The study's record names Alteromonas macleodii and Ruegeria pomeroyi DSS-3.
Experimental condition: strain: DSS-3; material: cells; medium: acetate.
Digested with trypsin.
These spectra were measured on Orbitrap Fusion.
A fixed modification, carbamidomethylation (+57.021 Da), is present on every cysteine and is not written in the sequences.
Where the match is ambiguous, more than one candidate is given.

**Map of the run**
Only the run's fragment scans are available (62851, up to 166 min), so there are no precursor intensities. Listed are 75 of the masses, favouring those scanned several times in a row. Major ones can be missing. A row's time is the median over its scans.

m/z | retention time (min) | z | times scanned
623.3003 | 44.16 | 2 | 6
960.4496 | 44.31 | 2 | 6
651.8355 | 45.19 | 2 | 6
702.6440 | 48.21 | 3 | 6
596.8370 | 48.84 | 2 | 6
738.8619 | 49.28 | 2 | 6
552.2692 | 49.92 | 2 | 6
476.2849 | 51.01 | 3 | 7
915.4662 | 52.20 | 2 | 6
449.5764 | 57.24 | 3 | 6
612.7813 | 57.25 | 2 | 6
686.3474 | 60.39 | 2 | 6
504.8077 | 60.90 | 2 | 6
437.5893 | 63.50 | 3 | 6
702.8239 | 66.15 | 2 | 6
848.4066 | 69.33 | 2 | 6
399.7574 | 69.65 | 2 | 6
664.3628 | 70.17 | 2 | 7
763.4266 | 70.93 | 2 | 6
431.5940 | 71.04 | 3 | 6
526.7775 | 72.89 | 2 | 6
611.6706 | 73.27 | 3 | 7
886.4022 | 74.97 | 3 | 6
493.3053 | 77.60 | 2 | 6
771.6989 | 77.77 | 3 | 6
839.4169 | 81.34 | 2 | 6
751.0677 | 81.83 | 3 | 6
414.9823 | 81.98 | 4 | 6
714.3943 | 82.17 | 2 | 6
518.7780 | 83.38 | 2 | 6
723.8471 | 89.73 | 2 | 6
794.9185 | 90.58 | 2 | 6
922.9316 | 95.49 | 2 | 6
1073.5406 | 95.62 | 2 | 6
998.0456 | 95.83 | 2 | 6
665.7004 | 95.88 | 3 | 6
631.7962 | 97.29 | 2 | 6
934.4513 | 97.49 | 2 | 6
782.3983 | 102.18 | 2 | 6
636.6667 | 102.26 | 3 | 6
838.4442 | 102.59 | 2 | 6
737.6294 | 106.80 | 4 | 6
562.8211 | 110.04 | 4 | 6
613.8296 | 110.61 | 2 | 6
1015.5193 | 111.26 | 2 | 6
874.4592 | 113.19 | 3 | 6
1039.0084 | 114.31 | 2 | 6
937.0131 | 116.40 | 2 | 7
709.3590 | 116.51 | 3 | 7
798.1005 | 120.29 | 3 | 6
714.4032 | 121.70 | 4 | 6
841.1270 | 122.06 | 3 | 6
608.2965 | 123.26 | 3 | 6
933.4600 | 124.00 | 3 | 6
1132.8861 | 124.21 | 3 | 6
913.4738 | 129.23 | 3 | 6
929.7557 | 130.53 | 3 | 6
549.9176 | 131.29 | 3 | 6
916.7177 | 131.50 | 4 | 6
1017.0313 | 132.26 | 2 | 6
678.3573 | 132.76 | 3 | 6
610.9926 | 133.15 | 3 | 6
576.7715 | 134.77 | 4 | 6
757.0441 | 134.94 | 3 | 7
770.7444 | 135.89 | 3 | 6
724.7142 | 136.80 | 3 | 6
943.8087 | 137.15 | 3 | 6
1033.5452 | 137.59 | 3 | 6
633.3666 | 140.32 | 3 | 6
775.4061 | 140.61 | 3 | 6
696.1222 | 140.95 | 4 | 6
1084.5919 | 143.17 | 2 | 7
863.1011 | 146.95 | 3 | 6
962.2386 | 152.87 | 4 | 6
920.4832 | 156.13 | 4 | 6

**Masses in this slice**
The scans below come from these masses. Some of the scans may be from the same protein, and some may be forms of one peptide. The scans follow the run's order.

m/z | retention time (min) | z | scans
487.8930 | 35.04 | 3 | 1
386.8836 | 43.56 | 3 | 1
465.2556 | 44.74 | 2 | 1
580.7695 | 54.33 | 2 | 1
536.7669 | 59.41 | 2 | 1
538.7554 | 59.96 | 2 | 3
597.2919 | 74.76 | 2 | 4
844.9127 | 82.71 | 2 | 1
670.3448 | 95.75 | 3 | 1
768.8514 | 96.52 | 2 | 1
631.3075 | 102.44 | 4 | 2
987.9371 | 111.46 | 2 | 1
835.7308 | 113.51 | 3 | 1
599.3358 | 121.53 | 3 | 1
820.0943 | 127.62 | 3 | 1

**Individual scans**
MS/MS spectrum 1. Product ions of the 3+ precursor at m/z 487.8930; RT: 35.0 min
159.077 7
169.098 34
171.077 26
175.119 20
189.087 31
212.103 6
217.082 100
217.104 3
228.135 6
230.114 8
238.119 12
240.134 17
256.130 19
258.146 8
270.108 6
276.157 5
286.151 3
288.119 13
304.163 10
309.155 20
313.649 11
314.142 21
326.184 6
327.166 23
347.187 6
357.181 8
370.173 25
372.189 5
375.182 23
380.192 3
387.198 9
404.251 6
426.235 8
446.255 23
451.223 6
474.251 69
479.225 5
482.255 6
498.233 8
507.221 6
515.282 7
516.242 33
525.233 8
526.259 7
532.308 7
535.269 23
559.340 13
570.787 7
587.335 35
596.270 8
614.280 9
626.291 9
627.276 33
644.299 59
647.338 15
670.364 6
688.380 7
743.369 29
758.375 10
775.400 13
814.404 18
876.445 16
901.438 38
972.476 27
Interpreted peaks: no assignments
Peptide candidates: unknown
Seems to contain ions of: RSMVLTQDQKEK/3 at m/z 488.26, with 276.157 [y2], 375.182 [b3], 404.251 [y3], 474.251 [b4], 532.308 [y4], 587.335 [b5], 647.338 [y5], 688.380 [b6], 775.400 [y6], 876.445 [y7]

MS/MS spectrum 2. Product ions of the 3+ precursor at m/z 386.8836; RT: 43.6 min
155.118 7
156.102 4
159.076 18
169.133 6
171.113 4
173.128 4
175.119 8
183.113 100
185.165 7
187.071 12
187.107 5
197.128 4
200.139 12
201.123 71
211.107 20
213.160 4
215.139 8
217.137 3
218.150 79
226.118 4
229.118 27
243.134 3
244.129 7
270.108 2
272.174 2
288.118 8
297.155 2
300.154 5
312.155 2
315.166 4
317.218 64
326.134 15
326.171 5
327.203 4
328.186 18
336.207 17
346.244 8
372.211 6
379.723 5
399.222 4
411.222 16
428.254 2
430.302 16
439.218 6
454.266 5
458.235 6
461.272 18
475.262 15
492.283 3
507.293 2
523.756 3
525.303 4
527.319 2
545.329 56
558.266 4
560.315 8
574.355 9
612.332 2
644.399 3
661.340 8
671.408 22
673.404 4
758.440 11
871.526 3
Interpreted peaks: 159.076 [b2], 200.139 [y2-H2O], 201.123 [y2-NH3], 218.150 [y2], 270.108 [b3-H2O], 288.118 [b3], 300.154 [internal GEL], 315.166 [internal DKA], 326.171 [internal PID], 327.203 [y6-H2O 2+], 336.207 [y6 2+], 346.244 [y3], 379.723 [y7 2+], 454.266 [internal PIDK], 461.272 [y4], 525.303 [internal PIDKA], 574.355 [y5], 671.408 [y6], 758.440 [y7], 871.526 [y8]
Peptide candidates:
1. TGELSPIDKAK [secure, 99%]
Source protein: Ribose-5-phosphate isomerase A (rpiA, Q5LTT5)
Looks chimeric with: EVDIVAK/2 at m/z 387.22, with 229.118 [b2], 317.218 [y3], 430.302 [y4], 545.329 [y5], 644.399 [y6]

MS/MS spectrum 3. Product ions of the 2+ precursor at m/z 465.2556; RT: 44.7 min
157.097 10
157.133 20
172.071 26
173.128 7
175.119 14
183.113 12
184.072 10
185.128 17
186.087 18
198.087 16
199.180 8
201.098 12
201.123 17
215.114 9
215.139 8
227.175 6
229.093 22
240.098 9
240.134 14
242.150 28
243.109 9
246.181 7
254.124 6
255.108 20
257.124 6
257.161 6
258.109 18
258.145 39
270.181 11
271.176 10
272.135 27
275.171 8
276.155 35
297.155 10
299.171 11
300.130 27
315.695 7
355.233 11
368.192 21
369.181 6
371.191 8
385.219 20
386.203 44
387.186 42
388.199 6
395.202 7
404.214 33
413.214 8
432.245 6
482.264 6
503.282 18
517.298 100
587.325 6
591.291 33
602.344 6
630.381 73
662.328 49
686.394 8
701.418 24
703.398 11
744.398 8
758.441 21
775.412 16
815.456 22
Interpreted peaks: 157.133 [internal AL-CO], 172.071 [b3], 185.128 [internal AL], 186.087 [internal GGA], 199.180 [internal LL-CO], 201.098 [a4], 227.175 [internal LL], 229.093 [b4], 240.098 [internal QE-H2O], 242.150 [internal LQ], 243.109 [internal GGGA], 258.109 [internal QE], 258.145 [y2-H2O], 272.135 [a5], 276.155 [y2], 299.171 [internal GGAL], 300.130 [b5], 315.695 [y5 2+], 355.233 [internal LLQ], 371.191 [internal LQE], 385.219 [a6], 386.203 [y3-H2O], 387.186 [y3-NH3], 395.202 [b6-H2O], 404.214 [y3], 413.214 [b6], 517.298 [y4], 630.381 [y5], 701.418 [y6], 758.441 [y7], 815.456 [y8]
Peptide candidates:
1. GGGGALLQEK [secure, 99%]
Source protein: Ribose-5-phosphate isomerase A (rpiA, Q5LTT5)

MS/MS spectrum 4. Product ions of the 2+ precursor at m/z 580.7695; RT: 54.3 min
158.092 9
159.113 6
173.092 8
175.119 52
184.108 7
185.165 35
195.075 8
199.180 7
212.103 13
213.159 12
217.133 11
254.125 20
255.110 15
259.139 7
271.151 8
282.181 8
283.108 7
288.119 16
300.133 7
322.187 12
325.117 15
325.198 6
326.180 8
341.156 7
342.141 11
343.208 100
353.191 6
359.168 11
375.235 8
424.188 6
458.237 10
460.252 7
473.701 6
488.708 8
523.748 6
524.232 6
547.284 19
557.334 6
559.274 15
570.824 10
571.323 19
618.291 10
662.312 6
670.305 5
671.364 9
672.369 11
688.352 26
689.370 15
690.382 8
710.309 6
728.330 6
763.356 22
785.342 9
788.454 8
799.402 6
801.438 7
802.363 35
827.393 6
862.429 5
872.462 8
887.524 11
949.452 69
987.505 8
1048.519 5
Interpreted peaks: 158.092 [y1-NH3], 175.119 [y1], 184.108 [a2], 195.075 [b2-NH3], 212.103 [b2], 325.198 [y3-H2O], 326.180 [y3-NH3], 341.156 [b3-H2O], 342.141 [b3-NH3], 343.208 [y3], 359.168 [b3], 458.237 [y4], 523.748 [y9 2+], 559.274 [y5], 670.305 [y6-H2O], 785.342 [y7-NH3], 802.363 [y7], 949.452 [y8]
Peptide candidates:
1. NPFNETDPAR [secure, 99%]
Source protein: Aminotransferase, class III (SPOA0352, Q5LKM9)
Looks chimeric with: IVSVTDGDTVR/2 at m/z 581.31, with 213.159 [b2], 375.235 [y3], 547.284 [y5], 662.312 [y6], 763.356 [y7], 862.429 [y8], 1048.519 [y10]

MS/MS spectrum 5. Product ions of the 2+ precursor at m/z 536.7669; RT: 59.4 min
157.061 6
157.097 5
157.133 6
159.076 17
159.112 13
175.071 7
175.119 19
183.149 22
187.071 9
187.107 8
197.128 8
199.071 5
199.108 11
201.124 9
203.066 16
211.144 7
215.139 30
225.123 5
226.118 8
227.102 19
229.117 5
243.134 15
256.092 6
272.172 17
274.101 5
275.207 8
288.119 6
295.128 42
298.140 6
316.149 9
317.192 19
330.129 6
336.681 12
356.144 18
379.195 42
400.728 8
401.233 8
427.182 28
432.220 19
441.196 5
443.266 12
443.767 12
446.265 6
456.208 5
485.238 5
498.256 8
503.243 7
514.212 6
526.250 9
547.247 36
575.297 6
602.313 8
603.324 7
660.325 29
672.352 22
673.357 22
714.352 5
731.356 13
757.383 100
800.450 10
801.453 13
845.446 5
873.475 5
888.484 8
Interpreted peaks: 175.071 [a2], 175.119 [y1], 203.066 [b2], 298.140 [b3-H2O], 316.149 [b3], 317.192 [y3], 379.195 [y7 2+], 432.220 [y4], 441.196 [internal PLDD], 547.247 [y5], 660.325 [y6], 757.383 [y7]
Peptide candidates:
1. SDIPLDDAAR [secure, 99%]
Source protein: Phosphoglycerate mutase family protein (SPO0552, Q5LVZ2)

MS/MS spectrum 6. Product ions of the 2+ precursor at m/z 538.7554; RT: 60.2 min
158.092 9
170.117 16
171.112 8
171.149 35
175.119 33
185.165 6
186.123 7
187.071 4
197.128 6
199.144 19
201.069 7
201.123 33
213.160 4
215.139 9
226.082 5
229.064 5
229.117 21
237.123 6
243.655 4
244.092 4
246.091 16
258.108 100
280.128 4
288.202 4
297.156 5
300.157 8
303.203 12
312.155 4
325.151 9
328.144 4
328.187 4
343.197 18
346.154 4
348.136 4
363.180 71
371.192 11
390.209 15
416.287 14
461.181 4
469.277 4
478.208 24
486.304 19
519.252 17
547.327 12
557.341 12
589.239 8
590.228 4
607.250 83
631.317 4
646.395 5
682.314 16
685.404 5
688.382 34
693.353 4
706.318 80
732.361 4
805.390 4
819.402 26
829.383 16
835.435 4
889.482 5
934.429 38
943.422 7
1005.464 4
Interpreted peaks: 158.092 [y1-NH3], 175.119 [y1], 185.165 [internal LV-CO], 187.071 [internal AD], 201.123 [internal DL-CO], 213.160 [internal LV], 229.117 [internal DL], 258.108 [b3], 300.157 [internal ADL], 328.187 [internal DLV], 343.197 [a4], 346.154 [y3-NH3], 363.180 [y3], 371.192 [b4], 461.181 [y4-NH3], 478.208 [y4], 589.239 [y5-H2O], 590.228 [y5-NH3], 607.250 [y5], 706.318 [y6], 819.402 [y7], 934.429 [y8], 1005.464 [y9]
Peptide candidates:
1. AADLVEDGMR [secure, 99%]
Source protein: Ribose-5-phosphate isomerase A (rpiA, Q5LTT5)

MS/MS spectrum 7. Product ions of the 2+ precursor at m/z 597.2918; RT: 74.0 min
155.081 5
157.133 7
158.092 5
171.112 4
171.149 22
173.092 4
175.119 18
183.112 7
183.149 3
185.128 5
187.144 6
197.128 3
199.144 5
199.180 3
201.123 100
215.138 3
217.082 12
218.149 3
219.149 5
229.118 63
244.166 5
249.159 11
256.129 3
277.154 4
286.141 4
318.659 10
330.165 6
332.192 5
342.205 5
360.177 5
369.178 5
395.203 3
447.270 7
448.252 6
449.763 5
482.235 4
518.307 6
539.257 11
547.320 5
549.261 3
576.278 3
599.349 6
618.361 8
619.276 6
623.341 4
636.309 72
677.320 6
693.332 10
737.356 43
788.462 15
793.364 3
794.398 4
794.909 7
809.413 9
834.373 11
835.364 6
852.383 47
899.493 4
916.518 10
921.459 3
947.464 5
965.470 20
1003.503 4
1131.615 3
Interpreted peaks: 155.081 [internal PG], 158.092 [y1-NH3], 175.119 [y1], 201.123 [a2], 217.082 [internal DT], 229.118 [b2], 256.129 [internal TPG], 318.659 [y6 2+], 330.165 [internal LDT], 342.205 [b3], 360.177 [y7-H2O 2+], 369.178 [y7 2+], 395.203 [y3], 482.235 [y4], 539.257 [y5], 636.309 [y6], 737.356 [y7], 834.373 [y8-H2O], 835.364 [y8-NH3], 852.383 [y8], 947.464 [y9-H2O], 965.470 [y9]
Peptide candidates:
1. DLLDTPGSGYR [secure, 99%]
Source protein: Phosphoglycerate mutase family protein (SPO0552, Q5LVZ2)

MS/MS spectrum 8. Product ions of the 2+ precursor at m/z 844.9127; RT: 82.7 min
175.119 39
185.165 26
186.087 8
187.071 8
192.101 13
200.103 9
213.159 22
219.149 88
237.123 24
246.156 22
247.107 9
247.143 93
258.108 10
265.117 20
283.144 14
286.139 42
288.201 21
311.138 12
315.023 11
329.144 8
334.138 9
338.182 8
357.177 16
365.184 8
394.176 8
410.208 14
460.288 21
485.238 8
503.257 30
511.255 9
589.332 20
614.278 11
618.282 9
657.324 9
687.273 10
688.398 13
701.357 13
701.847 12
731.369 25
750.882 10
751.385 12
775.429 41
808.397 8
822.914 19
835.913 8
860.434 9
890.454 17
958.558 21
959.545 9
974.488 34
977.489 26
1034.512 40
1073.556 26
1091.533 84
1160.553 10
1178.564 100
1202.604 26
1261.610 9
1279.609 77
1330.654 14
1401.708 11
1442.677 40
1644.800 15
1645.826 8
Interpreted peaks: 175.119 [y1], 219.149 [a2], 237.123 [internal YT-CO], 247.107 [internal YT-H2O], 247.143 [b2], 265.117 [internal YT], 283.144 [internal FY-CO], 288.201 [y2], 311.138 [internal FY], 410.208 [b3], 460.288 [y4], 511.255 [b4], 589.332 [y5], 688.398 [y6], 775.429 [y7], 890.454 [y8], 977.489 [y9], 1034.512 [y10], 1091.533 [y11], 1160.553 [y12-H2O], 1178.564 [y12], 1261.610 [y13-H2O], 1279.609 [y13], 1442.677 [y14]
Peptide candidates:
1. VFYTSGGSDSVETALR [secure, 99%]
Source protein: Aminotransferase, class III (SPOA0352, Q5LKM9)
Looks chimeric with: ADVAQEVKDLDQEAR/2 at m/z 843.92, with 187.071 [b2], 246.156 [y2], 286.139 [b3], 357.177 [b4], 485.238 [b5], 503.257 [y4], 614.278 [b6], 618.282 [y5], 731.369 [y6], 974.488 [y8], 1073.556 [y9], 1202.604 [y10], 1330.654 [y11]

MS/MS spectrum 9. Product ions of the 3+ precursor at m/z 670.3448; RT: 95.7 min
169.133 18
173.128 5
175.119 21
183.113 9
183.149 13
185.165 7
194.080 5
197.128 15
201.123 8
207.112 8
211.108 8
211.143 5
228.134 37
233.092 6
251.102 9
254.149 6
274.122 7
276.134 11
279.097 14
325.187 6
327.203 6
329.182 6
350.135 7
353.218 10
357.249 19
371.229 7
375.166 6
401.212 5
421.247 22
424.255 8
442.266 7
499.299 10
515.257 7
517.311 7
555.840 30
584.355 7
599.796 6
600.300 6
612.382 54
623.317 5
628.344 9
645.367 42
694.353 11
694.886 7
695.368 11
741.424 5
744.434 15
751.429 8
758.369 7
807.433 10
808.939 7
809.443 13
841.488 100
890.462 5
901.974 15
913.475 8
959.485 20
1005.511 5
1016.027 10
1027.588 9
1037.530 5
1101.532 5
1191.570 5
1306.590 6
Interpreted peaks: no assignments
Peptide candidates: none found
Seems to contain ions of: ICEGTICYTGDILNPER/3 at m/z 670.98, with 175.119 [y1], 274.122 [b2], 401.212 [y3], 515.257 [y4], 628.344 [y5], 741.424 [y6], 913.475 [y8]

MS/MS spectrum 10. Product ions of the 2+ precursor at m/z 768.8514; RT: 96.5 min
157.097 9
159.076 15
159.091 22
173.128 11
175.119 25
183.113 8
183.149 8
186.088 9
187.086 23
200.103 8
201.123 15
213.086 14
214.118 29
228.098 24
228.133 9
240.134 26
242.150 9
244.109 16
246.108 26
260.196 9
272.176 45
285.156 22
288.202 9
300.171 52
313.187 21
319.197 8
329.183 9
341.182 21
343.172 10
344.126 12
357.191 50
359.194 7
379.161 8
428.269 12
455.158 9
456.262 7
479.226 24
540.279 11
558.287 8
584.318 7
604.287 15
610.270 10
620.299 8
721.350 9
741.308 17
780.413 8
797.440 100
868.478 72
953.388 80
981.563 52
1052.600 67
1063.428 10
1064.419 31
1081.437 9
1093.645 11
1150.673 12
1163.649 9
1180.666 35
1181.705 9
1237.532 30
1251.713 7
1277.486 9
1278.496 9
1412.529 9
Interpreted peaks: 159.091 [immonium W], 201.123 [y2-NH3], 272.176 [a2], 285.156 [internal GVQ], 300.171 [b2], 319.197 [y3], 344.126 [internal PDM], 357.191 [b3], 456.262 [b4], 479.226 [y4], 584.318 [b5], 610.270 [y5], 741.308 [y6], 953.388 [y8], 1063.428 [y9-H2O], 1064.419 [y9-NH3], 1081.437 [y9], 1237.532 [y11]
Peptide candidates:
1. LWGVQPDMMCTAK [secure, 99%]
Source protein: Aminotransferase, class III (SPOA0352, Q5LKM9)

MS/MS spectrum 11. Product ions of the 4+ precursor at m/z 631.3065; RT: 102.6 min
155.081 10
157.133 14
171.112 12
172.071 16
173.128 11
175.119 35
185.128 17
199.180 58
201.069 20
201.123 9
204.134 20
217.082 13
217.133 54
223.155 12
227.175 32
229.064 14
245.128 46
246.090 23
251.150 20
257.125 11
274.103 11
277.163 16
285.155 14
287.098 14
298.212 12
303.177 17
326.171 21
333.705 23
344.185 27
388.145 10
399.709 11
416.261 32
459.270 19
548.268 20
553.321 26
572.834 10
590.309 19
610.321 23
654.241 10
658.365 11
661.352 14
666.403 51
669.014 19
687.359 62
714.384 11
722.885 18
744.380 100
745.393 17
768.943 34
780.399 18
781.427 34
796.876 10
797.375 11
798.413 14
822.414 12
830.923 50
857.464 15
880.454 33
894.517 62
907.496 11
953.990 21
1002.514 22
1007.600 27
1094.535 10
Interpreted peaks: 175.119 [y1], 229.064 [b2-NH3], 246.090 [b2], 274.103 [internal GDT], 277.163 [y4 2+], 287.098 [internal NGD], 303.177 [y2], 333.705 [y5 2+], 388.145 [internal NGDT], 416.261 [y3], 553.321 [y4], 572.834 [y9 2+], 658.365 [y11 2+], 666.403 [y5], 722.885 [y12 2+], 780.399 [y13 2+], 781.427 [y6], 822.414 [y14-NH3 2+], 830.923 [y14 2+], 880.454 [y15 2+], 894.517 [y7], 953.990 [y16 2+], 1002.514 [y17 2+], 1007.600 [y8]
Peptide candidates:
1. MNGDTPFVTDEGNHILDLHLQR [secure, 99%]
Source protein: Ribose-5-phosphate isomerase A (rpiA, Q5LTT5)

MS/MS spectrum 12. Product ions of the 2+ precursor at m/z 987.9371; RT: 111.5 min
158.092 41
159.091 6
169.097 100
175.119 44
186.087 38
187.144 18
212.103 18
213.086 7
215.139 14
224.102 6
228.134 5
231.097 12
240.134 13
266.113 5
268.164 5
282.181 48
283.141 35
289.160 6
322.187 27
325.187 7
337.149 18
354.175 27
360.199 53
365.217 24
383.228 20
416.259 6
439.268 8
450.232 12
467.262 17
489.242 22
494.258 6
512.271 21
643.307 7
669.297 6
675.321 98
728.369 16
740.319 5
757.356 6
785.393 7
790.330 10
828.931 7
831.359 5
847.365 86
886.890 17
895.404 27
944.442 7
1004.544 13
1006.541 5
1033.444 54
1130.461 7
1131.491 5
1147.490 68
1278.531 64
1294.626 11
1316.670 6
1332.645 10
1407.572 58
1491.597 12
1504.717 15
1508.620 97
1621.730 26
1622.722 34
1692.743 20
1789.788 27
Interpreted peaks: 158.092 [a2], 159.091 [immonium W], 169.097 [internal AP], 175.119 [y1], 186.087 [b2], 187.144 [internal LT-CO], 213.086 [internal TE-H2O], 215.139 [internal LT], 231.097 [internal TE], 240.134 [internal APA], 266.113 [b3-NH3], 282.181 [internal PAL], 283.141 [b3], 337.149 [b4-NH3], 354.175 [b4], 360.199 [y3], 383.228 [internal PALT], 439.268 [a5], 450.232 [b5-NH3], 467.262 [b5], 489.242 [y4], 512.271 [internal PALTE], 643.307 [internal PALTEM], 675.321 [y5], 847.365 [y7], 886.890 [y15-NH3 2+], 895.404 [y15 2+], 1033.444 [y8], 1130.461 [y9-NH3], 1147.490 [y9], 1278.531 [y10], 1407.572 [y11], 1491.597 [y12-NH3], 1508.620 [y12], 1692.743 [y14], 1789.788 [y15]
Peptide candidates:
1. NAPALTEMNWGDWEGQR [secure, 99%]
Source protein: Phosphoglycerate mutase family protein (SPO0552, Q5LVZ2)

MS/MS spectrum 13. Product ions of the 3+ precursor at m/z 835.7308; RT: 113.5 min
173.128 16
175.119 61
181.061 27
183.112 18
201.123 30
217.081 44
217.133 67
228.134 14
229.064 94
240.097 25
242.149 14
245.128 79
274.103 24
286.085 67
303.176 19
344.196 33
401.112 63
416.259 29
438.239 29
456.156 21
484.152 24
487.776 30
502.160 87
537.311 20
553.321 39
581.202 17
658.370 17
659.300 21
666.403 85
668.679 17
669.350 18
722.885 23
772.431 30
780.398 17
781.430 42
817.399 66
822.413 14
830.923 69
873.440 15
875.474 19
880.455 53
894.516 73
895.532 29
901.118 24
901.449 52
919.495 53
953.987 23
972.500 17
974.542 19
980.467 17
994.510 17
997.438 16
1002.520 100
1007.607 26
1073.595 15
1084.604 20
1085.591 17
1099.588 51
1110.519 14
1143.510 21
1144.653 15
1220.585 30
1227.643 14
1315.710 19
Against scan 11, the neutral mass is about 17.03 Da lighter. The peaks in common include scan 11's y8, y11 2+, y12 2+, y13 2+, y14 2+, y15 2+, y16 2+ and y17 2+. Moved by the same mass: that scan's b2 to 229.064.
Interpreted peaks: 173.128 [internal VT-CO], 175.119 [y1], 183.112 [internal VT-H2O], 201.123 [internal VT], 217.081 [internal DT], 217.133 [internal PF-CO], 229.064 [b2], 242.149 [internal LQ], 245.128 [internal PF], 274.103 [internal GDT], 286.085 [b3], 303.176 [y2], 344.196 [internal PFV], 401.112 [b4], 416.259 [y3], 484.152 [b5-H2O], 502.160 [b5], 553.321 [y4], 581.202 [b6-H2O], 658.370 [y11 2+], 666.403 [y5], 722.885 [y12 2+], 780.398 [y13 2+], 781.430 [y6], 822.413 [y14-NH3 2+], 830.923 [y14 2+], 880.455 [y15 2+], 894.516 [y7], 953.987 [y16 2+], 1002.520 [y17 2+], 1007.607 [y8], 1144.653 [y9], 1315.710 [y11]
Peptide candidates:
1. MN(-nh3)GDTPFVTDEGNHILDLHLQR [favoured, 70%]
Source protein: Ribose-5-phosphate isomerase A (rpiA, Q5LTT5), if the peptide is right

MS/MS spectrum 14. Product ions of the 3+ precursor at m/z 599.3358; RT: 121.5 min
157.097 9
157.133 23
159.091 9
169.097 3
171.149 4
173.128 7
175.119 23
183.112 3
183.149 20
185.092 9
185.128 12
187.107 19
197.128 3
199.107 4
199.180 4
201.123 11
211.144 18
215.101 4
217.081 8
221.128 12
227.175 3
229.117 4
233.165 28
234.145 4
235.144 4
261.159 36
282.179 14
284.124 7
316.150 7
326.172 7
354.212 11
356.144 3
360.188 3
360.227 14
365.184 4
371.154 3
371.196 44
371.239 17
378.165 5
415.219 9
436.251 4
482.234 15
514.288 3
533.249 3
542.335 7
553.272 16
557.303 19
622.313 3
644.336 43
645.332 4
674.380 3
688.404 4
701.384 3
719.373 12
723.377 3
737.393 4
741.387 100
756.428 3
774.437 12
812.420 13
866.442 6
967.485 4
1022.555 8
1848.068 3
Interpreted peaks: 157.097 [internal PS-CO], 157.133 [internal LA-CO], 169.097 [internal AP], 173.128 [internal SL-CO], 175.119 [y1], 183.112 [internal SL-H2O], 183.149 [internal PL-CO], 185.092 [internal PS], 185.128 [internal LA], 187.107 [internal VS], 197.128 [internal PV], 201.123 [internal SL], 211.144 [internal PL], 229.117 [internal LD], 233.165 [a2], 261.159 [b2], 282.179 [internal PLA], 284.124 [internal GEP], 316.150 [internal SLD], 326.172 [internal LDP], 354.212 [y3-NH3], 360.227 [b3], 371.154 [internal PSGE], 371.196 [y7 2+], 371.239 [y3], 415.219 [internal VSLD], 557.303 [y5], 644.336 [y6], 723.377 [y7-H2O], 741.387 [y7], 756.428 [b7-H2O], 774.437 [b7], 812.420 [y8], 1022.555 [y10]
Peptide candidates:
1. LFVVSLDPLAPSGEPVR [secure, 99%]
Source protein: Phosphoglycerate mutase family protein (SPO0552, Q5LVZ2)

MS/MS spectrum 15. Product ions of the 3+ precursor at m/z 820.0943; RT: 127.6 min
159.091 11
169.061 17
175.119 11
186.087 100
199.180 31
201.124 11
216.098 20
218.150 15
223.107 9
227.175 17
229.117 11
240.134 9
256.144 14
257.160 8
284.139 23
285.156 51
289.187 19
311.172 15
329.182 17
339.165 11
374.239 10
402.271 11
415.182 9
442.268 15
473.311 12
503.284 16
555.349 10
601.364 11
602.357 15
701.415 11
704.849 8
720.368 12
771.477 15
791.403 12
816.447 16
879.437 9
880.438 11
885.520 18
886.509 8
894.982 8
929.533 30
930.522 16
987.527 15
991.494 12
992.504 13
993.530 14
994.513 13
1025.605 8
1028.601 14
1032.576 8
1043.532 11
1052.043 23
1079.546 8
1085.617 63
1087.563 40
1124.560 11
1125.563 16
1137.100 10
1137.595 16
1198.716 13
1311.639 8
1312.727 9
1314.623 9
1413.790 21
Interpreted peaks: 169.061 [b2-NH3], 186.087 [b2], 201.124 [y2-NH3], 218.150 [y2], 257.160 [a3], 285.156 [b3], 289.187 [y3], 339.165 [b4-NH3], 402.271 [y4], 473.311 [y5], 601.364 [y6], 704.849 [b14-H2O 2+], 771.477 [y8], 885.520 [y9], 894.982 [y17 2+], 987.527 [y19 2+], 1032.576 [y10], 1043.532 [y20-NH3 2+], 1052.043 [y20 2+], 1087.563 [y21 2+], 1137.100 [y22 2+], 1137.595 [y22 2+ M+1]
Peptide candidates:
1. ANVAENAATRGEELFNGLQALAAK [secure, 99%]
Source protein: Aminotransferase, class III (SPOA0352, Q5LKM9)
Looks chimeric with: IITNLGVLDVVEGGLK/2 at m/z 820.49, with 227.175 [b2], 374.239 [y4], 442.268 [b4], 503.284 [y5], 555.349 [b5], 701.415 [y7], 816.447 [y8], 929.533 [y9], 1028.601 [y10], 1085.617 [y11], 1413.790 [y14]

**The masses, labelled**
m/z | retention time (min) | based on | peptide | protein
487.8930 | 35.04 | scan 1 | unknown | -
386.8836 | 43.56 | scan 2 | TGELSPIDKAK | rpiA
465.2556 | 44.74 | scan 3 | GGGGALLQEK | rpiA
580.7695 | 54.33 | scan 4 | NPFNETDPAR | Aminotransferase, class III (Q5LKM9)
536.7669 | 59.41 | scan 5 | SDIPLDDAAR | Phosphoglycerate mutase family protein (Q5LVZ2)
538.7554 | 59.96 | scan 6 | AADLVEDGMR | rpiA
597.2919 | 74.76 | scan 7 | DLLDTPGSGYR | Phosphoglycerate mutase family protein (Q5LVZ2)
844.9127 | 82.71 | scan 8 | VFYTSGGSDSVETALR | Aminotransferase, class III (Q5LKM9)
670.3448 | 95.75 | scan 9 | unknown | -
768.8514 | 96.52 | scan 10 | LWGVQPDMMCTAK | Aminotransferase, class III (Q5LKM9)
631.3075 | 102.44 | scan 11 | MNGDTPFVTDEGNHILDLHLQR | rpiA
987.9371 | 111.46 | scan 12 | NAPALTEMNWGDWEGQR | Phosphoglycerate mutase family protein (Q5LVZ2)
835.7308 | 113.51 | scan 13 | MN(-nh3)GDTPFVTDEGNHILDLHLQR (uncertain) | rpiA, if the peptide is right
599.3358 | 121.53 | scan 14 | LFVVSLDPLAPSGEPVR | Phosphoglycerate mutase family protein (Q5LVZ2)
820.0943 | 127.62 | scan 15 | ANVAENAATRGEELFNGLQALAAK | Aminotransferase, class III (Q5LKM9)

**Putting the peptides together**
- Scans 2, 3, 6 and 11: 4 peptides of Ribose-5-phosphate isomerase A (rpiA, Q5LTT5). These scans cover residues 2-12, 19-28, 103-112 and 173-194 of its 262 residues. Scan 13 may belong here too.
- Scans 4, 8, 10 and 15: 4 peptides of Aminotransferase, class III (SPOA0352, Q5LKM9). These scans cover residues 112-127, 189-198, 275-287 and 345-368 of its 451 residues.
- Scans 5, 7, 12 and 14: 4 peptides of Phosphoglycerate mutase family protein (SPO0552, Q5LVZ2). These scans cover residues 24-33, 72-88, 91-101 and 170-186 of its 194 residues.